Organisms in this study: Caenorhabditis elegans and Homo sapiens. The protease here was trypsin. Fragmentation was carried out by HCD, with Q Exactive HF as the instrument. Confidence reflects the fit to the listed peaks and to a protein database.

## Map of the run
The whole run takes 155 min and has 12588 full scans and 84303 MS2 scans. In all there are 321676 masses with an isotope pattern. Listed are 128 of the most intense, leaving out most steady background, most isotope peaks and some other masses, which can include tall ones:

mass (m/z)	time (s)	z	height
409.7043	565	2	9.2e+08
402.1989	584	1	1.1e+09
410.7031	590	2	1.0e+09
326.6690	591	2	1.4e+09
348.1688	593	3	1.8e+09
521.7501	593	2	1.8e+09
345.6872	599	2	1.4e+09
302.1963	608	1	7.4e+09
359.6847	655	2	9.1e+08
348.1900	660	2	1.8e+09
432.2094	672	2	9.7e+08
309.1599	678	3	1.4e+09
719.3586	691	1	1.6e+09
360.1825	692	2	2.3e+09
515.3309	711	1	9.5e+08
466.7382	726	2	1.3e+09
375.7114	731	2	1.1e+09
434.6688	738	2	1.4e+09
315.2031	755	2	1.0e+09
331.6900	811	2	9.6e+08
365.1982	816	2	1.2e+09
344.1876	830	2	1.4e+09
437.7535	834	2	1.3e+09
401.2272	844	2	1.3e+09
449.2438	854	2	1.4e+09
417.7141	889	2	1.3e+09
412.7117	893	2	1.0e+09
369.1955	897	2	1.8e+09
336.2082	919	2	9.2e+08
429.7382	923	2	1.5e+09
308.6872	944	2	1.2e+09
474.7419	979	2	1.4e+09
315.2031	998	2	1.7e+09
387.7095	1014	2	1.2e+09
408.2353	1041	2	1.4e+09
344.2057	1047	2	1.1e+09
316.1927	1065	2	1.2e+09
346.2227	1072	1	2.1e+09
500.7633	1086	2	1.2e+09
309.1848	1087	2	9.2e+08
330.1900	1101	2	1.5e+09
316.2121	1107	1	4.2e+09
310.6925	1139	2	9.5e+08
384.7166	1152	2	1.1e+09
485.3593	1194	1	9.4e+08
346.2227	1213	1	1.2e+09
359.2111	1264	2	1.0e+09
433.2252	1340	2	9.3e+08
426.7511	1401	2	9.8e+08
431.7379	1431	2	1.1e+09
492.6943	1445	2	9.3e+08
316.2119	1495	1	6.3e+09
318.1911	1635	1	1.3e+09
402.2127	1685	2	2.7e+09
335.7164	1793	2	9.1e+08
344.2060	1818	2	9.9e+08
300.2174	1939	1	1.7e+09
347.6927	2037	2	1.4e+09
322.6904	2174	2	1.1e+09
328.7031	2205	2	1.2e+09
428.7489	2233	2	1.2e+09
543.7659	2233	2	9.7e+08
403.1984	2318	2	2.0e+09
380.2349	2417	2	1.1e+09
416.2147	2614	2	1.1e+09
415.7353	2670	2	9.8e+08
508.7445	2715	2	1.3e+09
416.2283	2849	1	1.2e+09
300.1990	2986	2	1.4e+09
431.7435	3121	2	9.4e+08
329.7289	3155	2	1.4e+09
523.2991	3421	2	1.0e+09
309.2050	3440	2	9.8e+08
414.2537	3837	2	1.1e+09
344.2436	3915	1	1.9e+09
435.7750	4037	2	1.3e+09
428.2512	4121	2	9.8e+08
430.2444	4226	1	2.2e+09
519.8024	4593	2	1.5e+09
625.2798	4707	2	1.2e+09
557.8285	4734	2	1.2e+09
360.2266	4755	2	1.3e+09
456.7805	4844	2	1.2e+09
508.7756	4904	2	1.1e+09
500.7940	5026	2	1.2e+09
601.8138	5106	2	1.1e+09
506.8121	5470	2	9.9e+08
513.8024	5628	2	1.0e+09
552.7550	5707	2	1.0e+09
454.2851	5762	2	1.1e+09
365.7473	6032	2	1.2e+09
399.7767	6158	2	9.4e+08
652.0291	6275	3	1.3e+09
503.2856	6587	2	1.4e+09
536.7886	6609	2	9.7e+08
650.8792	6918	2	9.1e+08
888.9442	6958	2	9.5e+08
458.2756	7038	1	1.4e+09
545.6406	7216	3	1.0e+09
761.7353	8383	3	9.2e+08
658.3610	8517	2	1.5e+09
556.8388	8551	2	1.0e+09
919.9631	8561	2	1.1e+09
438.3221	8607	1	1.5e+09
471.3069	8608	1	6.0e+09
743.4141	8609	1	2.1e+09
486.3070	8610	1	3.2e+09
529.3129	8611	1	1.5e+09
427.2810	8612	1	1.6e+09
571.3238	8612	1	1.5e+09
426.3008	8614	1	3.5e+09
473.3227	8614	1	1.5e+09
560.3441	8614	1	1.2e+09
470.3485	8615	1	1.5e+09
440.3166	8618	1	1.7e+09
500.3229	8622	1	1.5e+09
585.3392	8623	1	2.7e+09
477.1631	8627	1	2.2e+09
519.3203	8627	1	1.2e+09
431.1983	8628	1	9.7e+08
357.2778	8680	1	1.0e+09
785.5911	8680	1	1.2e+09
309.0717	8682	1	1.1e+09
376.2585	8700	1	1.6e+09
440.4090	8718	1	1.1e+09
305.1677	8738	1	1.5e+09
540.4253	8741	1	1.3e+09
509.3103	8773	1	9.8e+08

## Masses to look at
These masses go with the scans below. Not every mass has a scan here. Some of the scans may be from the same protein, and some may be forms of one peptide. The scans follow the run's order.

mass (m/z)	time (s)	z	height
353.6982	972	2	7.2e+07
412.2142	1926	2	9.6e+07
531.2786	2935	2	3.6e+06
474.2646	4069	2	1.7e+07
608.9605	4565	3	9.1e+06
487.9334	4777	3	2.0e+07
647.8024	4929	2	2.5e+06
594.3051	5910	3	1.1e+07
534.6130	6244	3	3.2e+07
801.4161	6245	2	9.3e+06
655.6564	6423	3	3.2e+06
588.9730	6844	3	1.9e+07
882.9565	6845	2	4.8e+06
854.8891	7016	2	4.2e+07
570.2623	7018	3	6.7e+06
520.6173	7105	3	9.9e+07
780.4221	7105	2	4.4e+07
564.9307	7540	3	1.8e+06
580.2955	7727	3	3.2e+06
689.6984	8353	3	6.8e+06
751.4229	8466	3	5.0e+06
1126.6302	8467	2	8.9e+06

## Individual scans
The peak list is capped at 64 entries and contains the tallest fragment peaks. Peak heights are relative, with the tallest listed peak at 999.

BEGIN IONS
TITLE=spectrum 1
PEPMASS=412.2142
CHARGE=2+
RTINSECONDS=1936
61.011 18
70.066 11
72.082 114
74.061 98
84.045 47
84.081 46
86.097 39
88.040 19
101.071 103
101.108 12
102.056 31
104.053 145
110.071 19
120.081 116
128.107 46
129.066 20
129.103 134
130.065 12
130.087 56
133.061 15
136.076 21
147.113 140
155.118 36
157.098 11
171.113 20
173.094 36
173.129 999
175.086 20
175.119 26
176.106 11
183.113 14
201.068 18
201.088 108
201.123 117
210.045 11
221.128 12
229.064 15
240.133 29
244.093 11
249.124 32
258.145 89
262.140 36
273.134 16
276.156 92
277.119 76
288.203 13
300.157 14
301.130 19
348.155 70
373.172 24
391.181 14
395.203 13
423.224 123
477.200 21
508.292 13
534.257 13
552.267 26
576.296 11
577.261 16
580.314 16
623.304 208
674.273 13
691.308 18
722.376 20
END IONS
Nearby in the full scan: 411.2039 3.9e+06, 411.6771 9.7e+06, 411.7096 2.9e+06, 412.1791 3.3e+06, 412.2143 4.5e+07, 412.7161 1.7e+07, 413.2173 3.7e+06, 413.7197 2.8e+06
Suggested sequence: TVAEFEK, near certain
Protein: Protein disulfide-isomerase (pdi-3, G5ED07)
Labelled peaks:
mz,ion
147.113,y1
276.156,y2
423.224,y3
552.267,y4
623.304,y5
722.376,y6
201.123,b2
129.103,y1-H2O
130.087,y1-NH3
258.145,y2-H2O
534.257,y4-H2O
183.113,b2-H2O
74.061,a1
173.129,a2
171.113,int. VA
173.094,int. AE-CO
201.088,int. AE
249.124,int. EF-CO
277.119,int. EF
300.157,int. VAE
348.155,int. AEF
477.200,int. AEFE
72.082,V immonium
84.045,E-H2O immonium
84.081,K-NH3 immonium
101.108,K immonium
102.056,E immonium
120.081,F immonium

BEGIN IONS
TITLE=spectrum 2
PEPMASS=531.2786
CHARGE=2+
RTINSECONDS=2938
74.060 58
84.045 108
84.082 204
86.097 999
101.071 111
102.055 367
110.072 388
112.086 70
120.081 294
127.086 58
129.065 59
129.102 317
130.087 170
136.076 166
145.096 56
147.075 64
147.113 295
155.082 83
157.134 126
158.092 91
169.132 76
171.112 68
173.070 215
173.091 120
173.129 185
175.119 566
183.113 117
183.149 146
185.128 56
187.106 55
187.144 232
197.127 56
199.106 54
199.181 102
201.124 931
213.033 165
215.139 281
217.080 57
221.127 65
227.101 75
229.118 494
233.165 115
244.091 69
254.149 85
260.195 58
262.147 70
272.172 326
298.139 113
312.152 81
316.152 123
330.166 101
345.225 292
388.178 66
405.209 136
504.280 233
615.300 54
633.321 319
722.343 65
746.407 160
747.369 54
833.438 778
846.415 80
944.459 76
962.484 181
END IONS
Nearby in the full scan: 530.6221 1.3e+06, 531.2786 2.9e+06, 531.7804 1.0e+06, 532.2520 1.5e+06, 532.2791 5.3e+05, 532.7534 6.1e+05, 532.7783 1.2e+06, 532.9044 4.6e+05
Suggested sequence: VESLEVTER, near certain
Protein: dUTP diphosphatase (dut-1, G5EET2)
Labelled peaks:
mz,ion
175.119,y1
405.209,y3
504.280,y4
633.321,y5
746.407,y6
833.438,y7
962.484,y8
229.118,b2
316.152,b3
158.092,y1-NH3
388.178,y3-NH3
944.459,y8-H2O
298.139,b3-H2O
201.124,a2
330.166,int. ESL
74.060,T immonium
84.045,E-H2O immonium
86.097,L/I immonium
102.055,E immonium
112.086,R-NH3 immonium

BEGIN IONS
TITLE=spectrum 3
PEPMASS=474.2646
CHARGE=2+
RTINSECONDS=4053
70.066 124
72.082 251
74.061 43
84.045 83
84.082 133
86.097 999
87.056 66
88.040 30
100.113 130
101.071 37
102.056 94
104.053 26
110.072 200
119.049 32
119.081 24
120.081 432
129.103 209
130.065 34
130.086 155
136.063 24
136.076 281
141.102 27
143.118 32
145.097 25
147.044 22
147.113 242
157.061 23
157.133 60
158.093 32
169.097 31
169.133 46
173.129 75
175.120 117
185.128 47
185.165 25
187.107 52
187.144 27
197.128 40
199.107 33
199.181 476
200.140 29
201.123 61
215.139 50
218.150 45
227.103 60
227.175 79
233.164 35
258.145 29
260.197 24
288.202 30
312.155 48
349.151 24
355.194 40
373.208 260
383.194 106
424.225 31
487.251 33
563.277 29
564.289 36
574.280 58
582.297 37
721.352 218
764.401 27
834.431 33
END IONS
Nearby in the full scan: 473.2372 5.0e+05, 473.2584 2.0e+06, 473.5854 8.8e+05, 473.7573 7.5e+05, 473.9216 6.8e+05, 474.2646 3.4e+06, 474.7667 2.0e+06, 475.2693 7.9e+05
Suggested sequence: LIFSNPEK, near certain
Protein: Uncharacterized protein T05G5.5 (T05G5.5, P34558)
Labelled peaks:
mz,ion
147.113,y1
373.208,y3
487.251,y4
574.280,y5
721.352,y6
834.431,y7
227.175,b2
129.103,y1-H2O
130.086,y1-NH3
258.145,y2-H2O
355.194,y3-H2O
199.181,a2
199.107,int. PE-CO
227.103,int. PE
349.151,int. FSN
70.066,P immonium
84.045,E-H2O immonium
84.082,K-NH3 immonium
86.097,L/I immonium
87.056,N immonium
102.056,E immonium
120.081,F immonium

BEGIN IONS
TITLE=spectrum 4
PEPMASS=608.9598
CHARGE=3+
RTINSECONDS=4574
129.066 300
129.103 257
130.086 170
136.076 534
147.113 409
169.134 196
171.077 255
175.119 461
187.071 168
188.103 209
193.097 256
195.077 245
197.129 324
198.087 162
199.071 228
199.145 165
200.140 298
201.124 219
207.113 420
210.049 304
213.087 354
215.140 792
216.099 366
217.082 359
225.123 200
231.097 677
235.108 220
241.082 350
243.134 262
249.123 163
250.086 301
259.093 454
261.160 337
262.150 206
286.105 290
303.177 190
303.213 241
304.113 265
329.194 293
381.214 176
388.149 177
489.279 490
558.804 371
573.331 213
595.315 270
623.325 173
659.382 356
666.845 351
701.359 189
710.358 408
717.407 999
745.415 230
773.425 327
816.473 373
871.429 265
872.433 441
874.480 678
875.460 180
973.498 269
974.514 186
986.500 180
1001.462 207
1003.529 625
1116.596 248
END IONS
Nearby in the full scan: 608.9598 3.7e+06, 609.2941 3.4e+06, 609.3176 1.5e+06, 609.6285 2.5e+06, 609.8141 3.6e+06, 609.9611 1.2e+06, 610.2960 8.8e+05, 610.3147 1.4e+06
Suggested sequence: EEFSSEIETNGLGERK, near certain
Protein: Protein disulfide-isomerase (pdi-3, G5ED07)
Labelled peaks:
mz,ion
147.113,y1
303.213,y2
489.279,y4
659.382,y6
773.425,y7
874.480,y8
1003.529,y9
1116.596,y10
558.804,y10²⁺
623.325,y11²⁺
666.845,y12²⁺
710.358,y13²⁺
259.093,b2
129.103,y1-H2O
130.086,y1-NH3
986.500,y9-NH3
701.359,y13-H2O²⁺
241.082,b2-H2O
388.149,b3-H2O
231.097,a2
286.105,int. SSE-H2O
304.113,int. SSE

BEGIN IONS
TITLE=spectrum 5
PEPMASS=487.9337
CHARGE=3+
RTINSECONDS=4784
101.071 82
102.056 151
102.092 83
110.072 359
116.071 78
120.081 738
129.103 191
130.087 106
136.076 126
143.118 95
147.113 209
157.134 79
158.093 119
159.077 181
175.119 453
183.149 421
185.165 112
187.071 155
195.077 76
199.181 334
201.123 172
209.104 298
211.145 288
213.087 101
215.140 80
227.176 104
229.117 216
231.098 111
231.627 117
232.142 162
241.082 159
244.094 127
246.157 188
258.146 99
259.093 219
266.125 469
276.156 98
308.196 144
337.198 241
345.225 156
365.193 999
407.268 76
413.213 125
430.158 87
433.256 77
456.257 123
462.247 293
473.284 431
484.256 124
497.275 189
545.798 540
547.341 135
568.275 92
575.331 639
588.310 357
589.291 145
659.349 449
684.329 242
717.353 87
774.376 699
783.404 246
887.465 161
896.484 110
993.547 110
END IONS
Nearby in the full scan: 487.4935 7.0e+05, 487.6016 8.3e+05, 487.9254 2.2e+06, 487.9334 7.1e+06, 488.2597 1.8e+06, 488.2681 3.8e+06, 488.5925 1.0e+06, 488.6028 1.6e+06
Suggested sequence: AHGVPIIDADQVAR, near certain
Protein: Uncharacterized protein T05G5.5 (T05G5.5, P34558)
Labelled peaks:
mz,ion
175.119,y1
246.157,y2
345.225,y3
473.284,y4
588.310,y5
659.349,y6
774.376,y7
887.465,y8
209.104,b2
266.125,b3
365.193,b4
462.247,b5
231.627,b5²⁺
575.331,b6
158.093,y1-NH3
456.257,y4-NH3
337.198,a4
159.077,int. DA-CO
183.149,int. PI-CO
187.071,int. DA
199.181,int. II-CO
201.123,int. ID-CO
211.145,int. PI
227.176,int. II
229.117,int. ID
244.094,int. DQ
430.158,int. DADQ
101.071,Q immonium
110.072,H immonium
Apparently also in the isolation window: EEIPPLVAEAHEK/3 at m/z 487.93, with y1 147.113, b2 259.093, y2 276.156, y3 413.213, y4 484.256, y6 684.329, y7 783.404, y8 896.484

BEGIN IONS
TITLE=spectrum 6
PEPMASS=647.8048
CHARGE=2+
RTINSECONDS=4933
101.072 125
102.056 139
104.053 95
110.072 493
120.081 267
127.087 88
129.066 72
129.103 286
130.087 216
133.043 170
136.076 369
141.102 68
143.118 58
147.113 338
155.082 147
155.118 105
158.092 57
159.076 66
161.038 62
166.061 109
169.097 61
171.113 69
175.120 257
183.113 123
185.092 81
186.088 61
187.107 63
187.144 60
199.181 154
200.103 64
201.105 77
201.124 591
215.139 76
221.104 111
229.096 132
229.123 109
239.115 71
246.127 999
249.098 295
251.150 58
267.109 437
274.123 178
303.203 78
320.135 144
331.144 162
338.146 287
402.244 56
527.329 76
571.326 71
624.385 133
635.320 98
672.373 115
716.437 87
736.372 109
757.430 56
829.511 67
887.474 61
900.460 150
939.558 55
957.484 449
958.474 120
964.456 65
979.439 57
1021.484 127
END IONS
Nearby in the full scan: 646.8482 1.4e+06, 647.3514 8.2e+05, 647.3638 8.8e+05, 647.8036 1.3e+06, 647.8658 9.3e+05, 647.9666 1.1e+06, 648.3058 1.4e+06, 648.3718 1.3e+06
Suggested sequence: C(cam)LGPMTAEIM(ox)R, near certain
Protein: Trifunctional enzyme subunit alpha, mitochondrial (ech-1.2, Q9GYT0)
Labelled peaks:
mz,ion
175.120,y1
635.320,y5
736.372,y6
964.456,y8
1021.484,y9
274.123,b2
331.144,b3
158.092,y1-NH3
672.373,y6-CH4SO
900.460,y8-CH4SO
957.484,y9-CH4SO
133.043,a1
246.127,a2
102.056,E immonium
104.053,M immonium

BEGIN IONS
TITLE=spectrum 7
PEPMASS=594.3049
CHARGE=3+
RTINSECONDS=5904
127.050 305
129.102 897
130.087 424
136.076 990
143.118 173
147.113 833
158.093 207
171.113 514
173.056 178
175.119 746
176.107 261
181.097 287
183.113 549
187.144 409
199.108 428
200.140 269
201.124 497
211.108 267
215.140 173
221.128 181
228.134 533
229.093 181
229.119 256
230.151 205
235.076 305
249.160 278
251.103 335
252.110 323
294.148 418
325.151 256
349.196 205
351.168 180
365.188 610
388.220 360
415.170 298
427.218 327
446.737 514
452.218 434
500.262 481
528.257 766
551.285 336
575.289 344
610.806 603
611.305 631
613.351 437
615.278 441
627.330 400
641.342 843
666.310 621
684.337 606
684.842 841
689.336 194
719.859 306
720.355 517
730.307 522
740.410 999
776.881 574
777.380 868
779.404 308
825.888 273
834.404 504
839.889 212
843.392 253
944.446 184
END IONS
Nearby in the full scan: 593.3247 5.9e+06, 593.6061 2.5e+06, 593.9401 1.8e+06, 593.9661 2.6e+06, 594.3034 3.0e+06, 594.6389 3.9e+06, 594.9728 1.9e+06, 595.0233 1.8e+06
Suggested sequence: IYNHLVPTIDYSAM(ox)K, near certain
Protein: Trifunctional enzyme subunit alpha, mitochondrial (ech-1.2, Q9GYT0)
Labelled peaks:
mz,ion
147.113,y1
294.148,y2
365.188,y3
452.218,y4
615.278,y5
730.307,y6
843.392,y7
944.446,y8
627.330,y11²⁺
834.404,y14²⁺
528.257,b4
641.342,b5
740.410,b6
129.102,y1-H2O
130.087,y1-NH3
230.151,y2-CH4SO
388.220,y4-CH4SO
551.285,y5-CH4SO
666.310,y6-CH4SO
825.888,y14-NH3²⁺
249.160,a2
500.262,a4
415.170,int. YNH
427.218,int. PTID
136.076,Y immonium

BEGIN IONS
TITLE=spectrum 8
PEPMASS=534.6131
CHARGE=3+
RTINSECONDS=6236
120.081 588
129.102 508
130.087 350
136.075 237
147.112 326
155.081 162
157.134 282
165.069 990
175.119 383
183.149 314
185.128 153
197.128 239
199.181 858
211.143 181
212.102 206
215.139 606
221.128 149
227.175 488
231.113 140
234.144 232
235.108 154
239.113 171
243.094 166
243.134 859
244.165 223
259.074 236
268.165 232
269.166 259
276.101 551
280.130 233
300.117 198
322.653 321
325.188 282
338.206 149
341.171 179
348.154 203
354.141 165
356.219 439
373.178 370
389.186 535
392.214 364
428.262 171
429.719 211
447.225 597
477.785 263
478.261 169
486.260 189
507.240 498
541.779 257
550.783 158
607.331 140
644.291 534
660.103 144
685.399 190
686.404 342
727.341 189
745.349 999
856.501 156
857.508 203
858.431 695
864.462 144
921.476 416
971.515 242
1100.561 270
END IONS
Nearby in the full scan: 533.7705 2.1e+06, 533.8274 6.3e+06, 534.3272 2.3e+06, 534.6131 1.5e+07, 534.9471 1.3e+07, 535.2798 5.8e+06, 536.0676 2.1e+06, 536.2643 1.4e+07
Suggested sequence: M(ox)QLLEIITHDGTSK, near certain
Protein: Trifunctional enzyme subunit alpha, mitochondrial (ech-1.2, Q9GYT0)
Labelled peaks:
mz,ion
147.112,y1
234.144,y2
392.214,y4
507.240,y5
322.653,y6²⁺
745.349,y7
373.178,y7²⁺
858.431,y8
429.719,y8²⁺
971.515,y9
486.260,y9²⁺
1100.561,y10
550.783,y10²⁺
276.101,b2
389.186,b3
129.102,y1-H2O
130.087,y1-NH3
727.341,y7-H2O
541.779,y10-H2O²⁺
212.102,b2-CH4SO
259.074,b2-NH3
325.188,b3-CH4SO
338.206,int. LLE-H2O
354.141,int. THD
356.219,int. LLE

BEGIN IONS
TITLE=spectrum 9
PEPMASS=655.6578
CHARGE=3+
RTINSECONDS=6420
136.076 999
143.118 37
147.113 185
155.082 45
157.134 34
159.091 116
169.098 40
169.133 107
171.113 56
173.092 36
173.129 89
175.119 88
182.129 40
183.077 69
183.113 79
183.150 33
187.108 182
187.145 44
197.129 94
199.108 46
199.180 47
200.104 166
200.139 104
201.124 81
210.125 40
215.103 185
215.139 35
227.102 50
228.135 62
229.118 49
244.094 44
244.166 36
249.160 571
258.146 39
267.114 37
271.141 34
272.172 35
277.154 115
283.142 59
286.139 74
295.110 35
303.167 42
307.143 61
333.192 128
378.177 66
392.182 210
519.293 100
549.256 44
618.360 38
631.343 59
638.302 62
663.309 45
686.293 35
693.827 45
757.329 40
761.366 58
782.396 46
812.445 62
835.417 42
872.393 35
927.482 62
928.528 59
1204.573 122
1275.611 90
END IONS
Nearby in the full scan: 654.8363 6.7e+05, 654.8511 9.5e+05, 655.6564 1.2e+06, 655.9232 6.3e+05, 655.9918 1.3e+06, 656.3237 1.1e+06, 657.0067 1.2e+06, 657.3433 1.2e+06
Suggested sequence: YIDVAQAGGYDGHVSVWK, near certain
Protein: Nuclear pore complex protein Nup98-Nup96 (npp-10, G5EEH9)
Labelled peaks:
mz,ion
147.113,y1
333.192,y2
519.293,y4
618.360,y5
812.445,y7
1204.573,y11
1275.611,y12
277.154,b2
392.182,b3
693.827,y13-NH3²⁺
249.160,a2
143.118,int. VA-CO
169.098,int. VS-H2O
171.113,int. VA
187.108,int. VS
200.104,int. AQ
201.124,int. ID-CO
215.103,int. DV
229.118,int. ID
271.141,int. AQA
286.139,int. DVA
136.076,Y immonium
159.091,W immonium

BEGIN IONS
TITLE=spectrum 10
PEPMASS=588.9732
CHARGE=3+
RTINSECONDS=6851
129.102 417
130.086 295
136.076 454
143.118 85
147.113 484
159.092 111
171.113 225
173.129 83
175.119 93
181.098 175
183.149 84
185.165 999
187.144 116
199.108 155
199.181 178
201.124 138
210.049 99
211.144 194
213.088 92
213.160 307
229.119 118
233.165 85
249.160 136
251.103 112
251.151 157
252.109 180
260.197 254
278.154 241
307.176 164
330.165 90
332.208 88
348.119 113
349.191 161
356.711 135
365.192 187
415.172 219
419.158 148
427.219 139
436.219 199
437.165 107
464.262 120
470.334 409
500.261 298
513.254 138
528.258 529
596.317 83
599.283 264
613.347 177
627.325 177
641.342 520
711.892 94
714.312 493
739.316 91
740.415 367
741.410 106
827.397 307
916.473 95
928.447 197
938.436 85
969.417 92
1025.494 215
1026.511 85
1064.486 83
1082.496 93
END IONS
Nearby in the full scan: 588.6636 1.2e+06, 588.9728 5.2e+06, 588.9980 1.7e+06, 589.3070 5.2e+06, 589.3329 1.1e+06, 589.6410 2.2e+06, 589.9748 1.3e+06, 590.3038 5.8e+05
Compared with scan 7, this peptide measures about 16.00 Da lighter. Recurring here: that scan's b4, b5, b6 and y1. Moved by the same mass: scan 7's y2 to 278.154, y3 to 349.191, y4 to 436.219, y5 to 599.283, y6 to 714.312.
Suggested sequence: IYNHLVPTIDYSAMK, near certain
Protein: Trifunctional enzyme subunit alpha, mitochondrial (ech-1.2, Q9GYT0)
Labelled peaks:
mz,ion
147.113,y1
278.154,y2
349.191,y3
436.219,y4
599.283,y5
714.312,y6
827.397,y7
928.447,y8
1025.494,y9
513.254,y9²⁺
528.258,b4
641.342,b5
740.415,b6
129.102,y1-H2O
130.086,y1-NH3
249.160,a2
500.261,a4
613.347,a5
330.165,int. TID
365.192,int. NHL
415.172,int. YNH
427.219,int. PTID
437.165,int. DYSA
464.262,int. NHLV
136.076,Y immonium

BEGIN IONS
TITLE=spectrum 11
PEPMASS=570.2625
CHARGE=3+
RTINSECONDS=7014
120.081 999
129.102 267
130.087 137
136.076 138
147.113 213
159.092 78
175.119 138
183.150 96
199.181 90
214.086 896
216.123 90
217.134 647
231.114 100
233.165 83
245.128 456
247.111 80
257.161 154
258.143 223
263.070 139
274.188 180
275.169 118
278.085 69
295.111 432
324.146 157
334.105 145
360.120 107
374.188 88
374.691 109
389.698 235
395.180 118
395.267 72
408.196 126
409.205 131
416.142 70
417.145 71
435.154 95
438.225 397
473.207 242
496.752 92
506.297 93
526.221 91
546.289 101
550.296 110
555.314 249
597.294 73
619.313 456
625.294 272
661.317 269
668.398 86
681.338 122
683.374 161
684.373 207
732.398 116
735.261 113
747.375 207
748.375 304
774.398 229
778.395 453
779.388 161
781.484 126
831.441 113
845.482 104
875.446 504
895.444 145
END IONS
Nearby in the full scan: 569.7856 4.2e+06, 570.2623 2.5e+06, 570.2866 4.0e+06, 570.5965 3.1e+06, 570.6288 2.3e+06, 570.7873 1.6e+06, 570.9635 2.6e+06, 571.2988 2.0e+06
Suggested sequence: M(ox)DATANDVPPMFEVR, near certain
Protein: Protein disulfide-isomerase (pdi-3, G5ED07)
Labelled peaks:
mz,ion
175.119,y1
274.188,y2
550.296,y4
681.338,y5
778.395,y6
389.698,y6²⁺
875.446,y7
438.225,y7²⁺
263.070,b2
334.105,b3
435.154,b4
735.261,b7
257.161,y2-NH3
417.145,b4-H2O
409.205,int. DVPP
120.081,F immonium

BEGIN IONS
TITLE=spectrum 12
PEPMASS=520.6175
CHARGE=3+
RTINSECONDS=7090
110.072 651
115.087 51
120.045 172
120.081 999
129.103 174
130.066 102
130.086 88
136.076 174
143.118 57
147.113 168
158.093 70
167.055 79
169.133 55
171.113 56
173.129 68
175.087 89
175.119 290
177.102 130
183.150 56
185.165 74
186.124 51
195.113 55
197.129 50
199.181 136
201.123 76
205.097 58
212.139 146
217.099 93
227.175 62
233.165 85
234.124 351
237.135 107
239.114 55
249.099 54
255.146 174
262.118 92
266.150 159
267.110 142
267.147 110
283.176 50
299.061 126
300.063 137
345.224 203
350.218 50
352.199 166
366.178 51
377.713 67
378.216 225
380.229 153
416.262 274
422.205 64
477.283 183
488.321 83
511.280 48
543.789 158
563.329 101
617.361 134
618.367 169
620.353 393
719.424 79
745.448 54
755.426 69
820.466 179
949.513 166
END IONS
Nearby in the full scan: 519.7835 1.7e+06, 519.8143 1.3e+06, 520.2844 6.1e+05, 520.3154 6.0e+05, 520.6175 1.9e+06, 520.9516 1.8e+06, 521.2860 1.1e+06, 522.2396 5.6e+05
Suggested sequence: NFLVHETVGFAGIR, near certain
Protein: Protein disulfide-isomerase (pdi-3, G5ED07)
Labelled peaks:
mz,ion
175.119,y1
345.224,y3
416.262,y4
563.329,y5
620.353,y6
719.424,y7
820.466,y8
949.513,y9
543.789,y10²⁺
262.118,b2
158.093,y1-NH3
234.124,a2
143.118,int. GI-CO
171.113,int. GI
173.129,int. TV-CO
177.102,int. GF-CO
201.123,int. TV
205.097,int. GF
237.135,int. VH
239.114,int. HE-CO
249.099,int. HE-H2O
267.110,int. HE
350.218,int. LVH
366.178,int. VHE
110.072,H immonium
120.081,F immonium

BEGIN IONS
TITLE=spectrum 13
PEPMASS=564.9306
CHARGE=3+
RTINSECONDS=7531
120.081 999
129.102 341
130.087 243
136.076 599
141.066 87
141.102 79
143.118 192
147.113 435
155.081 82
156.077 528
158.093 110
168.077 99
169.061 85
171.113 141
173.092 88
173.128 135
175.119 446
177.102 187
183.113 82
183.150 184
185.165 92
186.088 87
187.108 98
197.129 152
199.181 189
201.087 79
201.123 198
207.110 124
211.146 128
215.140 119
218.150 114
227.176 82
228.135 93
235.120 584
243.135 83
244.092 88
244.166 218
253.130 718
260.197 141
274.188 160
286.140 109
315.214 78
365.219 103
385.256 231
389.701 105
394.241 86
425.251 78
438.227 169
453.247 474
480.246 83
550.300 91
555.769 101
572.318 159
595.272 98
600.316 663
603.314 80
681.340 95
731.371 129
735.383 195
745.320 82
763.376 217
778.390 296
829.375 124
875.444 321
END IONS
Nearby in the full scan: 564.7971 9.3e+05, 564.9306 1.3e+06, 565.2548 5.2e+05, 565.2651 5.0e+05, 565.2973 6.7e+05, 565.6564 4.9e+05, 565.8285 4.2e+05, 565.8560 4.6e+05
Relative to scan 11, the neutral mass is about 16.00 Da lighter. Shared peaks include that scan's y1, y2, y4, y5, y6, y6²⁺, y7 and y7²⁺.
Suggested sequence: MDATANDVPPMFEVR, very likely
Protein: Protein disulfide-isomerase (pdi-3, G5ED07)
Labelled peaks:
mz,ion
175.119,y1
274.188,y2
550.300,y4
681.340,y5
778.390,y6
389.701,y6²⁺
875.444,y7
438.227,y7²⁺
158.093,y1-NH3
120.081,F immonium

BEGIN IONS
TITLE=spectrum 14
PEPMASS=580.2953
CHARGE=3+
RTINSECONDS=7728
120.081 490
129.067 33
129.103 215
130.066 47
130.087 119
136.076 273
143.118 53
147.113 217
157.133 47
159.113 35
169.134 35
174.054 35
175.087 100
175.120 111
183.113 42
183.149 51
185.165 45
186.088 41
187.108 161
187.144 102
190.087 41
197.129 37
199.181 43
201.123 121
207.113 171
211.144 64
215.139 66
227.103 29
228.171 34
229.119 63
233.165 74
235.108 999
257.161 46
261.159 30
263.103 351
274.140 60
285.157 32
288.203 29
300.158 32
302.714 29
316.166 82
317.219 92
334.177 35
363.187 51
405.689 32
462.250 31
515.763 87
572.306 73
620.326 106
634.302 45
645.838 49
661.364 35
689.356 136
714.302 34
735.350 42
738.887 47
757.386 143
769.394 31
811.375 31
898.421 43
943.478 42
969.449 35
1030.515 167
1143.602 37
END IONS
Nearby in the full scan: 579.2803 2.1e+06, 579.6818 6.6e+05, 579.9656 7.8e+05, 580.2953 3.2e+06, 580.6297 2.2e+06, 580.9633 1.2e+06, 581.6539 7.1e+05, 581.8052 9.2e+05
Suggested sequence: DFVSFISK(cm)HSTDGLK, likely
Protein: Protein disulfide-isomerase (pdi-3, G5ED07), if the peptide is right
Labelled peaks:
mz,ion
147.113,y1
317.219,y3
159.113,y3²⁺
620.326,y6
757.386,y7
943.478,y8
1030.515,y9
515.763,y9²⁺
1143.602,y10
572.306,y10²⁺
645.838,y11²⁺
689.356,y12²⁺
738.887,y13²⁺
263.103,b2
129.103,y1-H2O
130.087,y1-NH3
235.108,a2
334.177,a3
183.113,int. IS-H2O
187.108,int. VS
201.123,int. IS
233.165,int. FI-CO
261.159,int. FI
274.140,int. SK(cm)
120.081,F immonium

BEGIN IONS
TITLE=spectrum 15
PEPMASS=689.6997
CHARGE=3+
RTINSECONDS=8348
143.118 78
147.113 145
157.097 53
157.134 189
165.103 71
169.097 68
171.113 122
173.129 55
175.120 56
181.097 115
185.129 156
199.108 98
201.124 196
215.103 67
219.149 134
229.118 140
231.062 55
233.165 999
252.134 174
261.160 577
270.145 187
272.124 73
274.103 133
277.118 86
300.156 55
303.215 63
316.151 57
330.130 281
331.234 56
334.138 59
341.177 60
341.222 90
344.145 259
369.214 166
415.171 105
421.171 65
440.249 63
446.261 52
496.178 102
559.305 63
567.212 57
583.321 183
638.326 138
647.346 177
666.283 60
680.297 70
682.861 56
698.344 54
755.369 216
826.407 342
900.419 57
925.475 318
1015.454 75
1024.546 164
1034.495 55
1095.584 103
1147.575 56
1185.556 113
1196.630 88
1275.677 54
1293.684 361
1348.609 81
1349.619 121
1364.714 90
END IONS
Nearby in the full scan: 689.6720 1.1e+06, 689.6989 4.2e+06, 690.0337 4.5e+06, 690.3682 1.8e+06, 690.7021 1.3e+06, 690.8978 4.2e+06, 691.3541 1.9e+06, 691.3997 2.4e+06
Suggested sequence: LFVDDIAPTAVVAGDHDALK, near certain
Protein: Nuclear pore complex protein Nup98-Nup96 (npp-10, G5EEH9)
Labelled peaks:
mz,ion
147.113,y1
331.234,y3
446.261,y4
583.321,y5
698.344,y6
755.369,y7
826.407,y8
925.475,y9
1024.546,y10
1095.584,y11
1196.630,y12
1293.684,y13
647.346,y13²⁺
1364.714,y14
682.861,y14²⁺
261.160,b2
1275.677,y13-H2O
233.165,a2
143.118,int. AV-CO
169.097,int. AP
171.113,int. AV
181.097,int. PT-H2O
199.108,int. PT
201.124,int. DI-CO
215.103,int. VD
229.118,int. DI
231.062,int. DD
252.134,int. APT-H2O
270.145,int. APT
300.156,int. DIA
330.130,int. VDD
344.145,int. DDI
369.214,int. PTAV
Apparently also in the isolation window: LASGEFIYGIDFDYGDRK/3 at m/z 689.34, with b2 185.129, y2 303.215, y5 638.326, y7 900.419, y8 1015.454, y10 1185.556

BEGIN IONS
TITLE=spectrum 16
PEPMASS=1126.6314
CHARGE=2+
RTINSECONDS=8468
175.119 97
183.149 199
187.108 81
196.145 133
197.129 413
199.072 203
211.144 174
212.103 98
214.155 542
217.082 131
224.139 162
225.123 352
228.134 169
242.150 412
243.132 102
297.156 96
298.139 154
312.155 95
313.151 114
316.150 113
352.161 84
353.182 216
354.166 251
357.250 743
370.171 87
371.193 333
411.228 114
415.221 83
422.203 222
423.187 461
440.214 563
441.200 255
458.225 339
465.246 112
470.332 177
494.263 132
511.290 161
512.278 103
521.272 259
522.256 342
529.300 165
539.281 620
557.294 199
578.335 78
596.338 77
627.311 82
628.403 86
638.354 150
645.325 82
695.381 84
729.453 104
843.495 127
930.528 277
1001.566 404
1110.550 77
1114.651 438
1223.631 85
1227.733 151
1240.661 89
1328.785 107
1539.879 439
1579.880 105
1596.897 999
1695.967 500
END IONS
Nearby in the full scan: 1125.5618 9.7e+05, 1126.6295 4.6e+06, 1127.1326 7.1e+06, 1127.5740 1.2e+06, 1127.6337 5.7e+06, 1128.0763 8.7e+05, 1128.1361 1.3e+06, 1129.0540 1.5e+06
Suggested sequence: QIESVVGPNTIIASNTSALPIK, near certain
Protein: Trifunctional enzyme subunit alpha, mitochondrial (ech-1.2, Q9GYT0)
Labelled peaks:
mz,ion
357.250,y3
470.332,y4
628.403,y6
729.453,y7
843.495,y8
930.528,y9
1001.566,y10
1114.651,y11
1227.733,y12
1328.785,y13
1539.879,y15
1596.897,y16
1695.967,y17
242.150,b2
371.193,b3
458.225,b4
557.294,b5
1579.880,y16-NH3
224.139,b2-H2O
225.123,b2-NH3
353.182,b3-H2O
354.166,b3-NH3
440.214,b4-H2O
441.200,b4-NH3
539.281,b5-H2O
638.354,b6-H2O
214.155,a2
529.300,a5
183.149,int. LP-CO
187.108,int. SV
199.072,int. ES-H2O
211.144,int. LP
212.103,int. PN
217.082,int. ES
298.139,int. ESV-H2O
313.151,int. PNT
316.150,int. ESV
370.171,int. GPNT
415.221,int. ESVV

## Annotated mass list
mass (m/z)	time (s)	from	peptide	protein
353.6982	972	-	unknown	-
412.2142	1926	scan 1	TVAEFEK	pdi-3
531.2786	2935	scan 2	VESLEVTER	dut-1
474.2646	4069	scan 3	LIFSNPEK	T05G5.5
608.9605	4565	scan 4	EEFSSEIETNGLGERK	pdi-3
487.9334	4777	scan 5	AHGVPIIDADQVAR	T05G5.5
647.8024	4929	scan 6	C(cam)LGPMTAEIM(ox)R	ech-1.2
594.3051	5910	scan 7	IYNHLVPTIDYSAM(ox)K	ech-1.2
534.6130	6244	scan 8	M(ox)QLLEIITHDGTSK	ech-1.2
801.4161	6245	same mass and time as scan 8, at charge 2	M(ox)QLLEIITHDGTSK	ech-1.2
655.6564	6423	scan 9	YIDVAQAGGYDGHVSVWK	npp-10
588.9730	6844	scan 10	IYNHLVPTIDYSAMK	ech-1.2
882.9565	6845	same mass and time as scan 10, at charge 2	IYNHLVPTIDYSAMK	ech-1.2
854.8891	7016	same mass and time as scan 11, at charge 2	M(ox)DATANDVPPMFEVR	pdi-3
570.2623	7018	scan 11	M(ox)DATANDVPPMFEVR	pdi-3
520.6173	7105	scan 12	NFLVHETVGFAGIR	pdi-3
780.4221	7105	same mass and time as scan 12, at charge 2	NFLVHETVGFAGIR	pdi-3
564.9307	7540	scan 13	MDATANDVPPMFEVR	pdi-3
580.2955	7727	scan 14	DFVSFISK(cm)HSTDGLK (uncertain)	pdi-3, if the peptide is right
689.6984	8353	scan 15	LFVDDIAPTAVVAGDHDALK	npp-10
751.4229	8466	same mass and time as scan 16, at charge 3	QIESVVGPNTIIASNTSALPIK	ech-1.2
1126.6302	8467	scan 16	QIESVVGPNTIIASNTSALPIK	ech-1.2

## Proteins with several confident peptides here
- Scans 1, 4, 11, 12 and 13: 4 peptides of Protein disulfide-isomerase (pdi-3, G5ED07). These scans cover residues 136-142, 226-239, 294-309 and 419-433 of its 488 residues. Scan 14 may belong here too.
- Scans 3 and 5: 2 peptides of Uncharacterized protein T05G5.5 (T05G5.5, P34558). These scans cover residues 33-46 and 84-91 of its 237 residues.
- Scans 6, 7, 8, 10 and 16: 4 peptides of Trifunctional enzyme subunit alpha, mitochondrial (ech-1.2, Q9GYT0). These scans cover residues 442-456, 478-499, 523-536 and 567-577 of its 781 residues.
- Scans 9 and 15: 2 peptides of Nuclear pore complex protein Nup98-Nup96 (npp-10, G5EEH9). These scans cover residues 1191-1208 and 1542-1561 of its 1678 residues.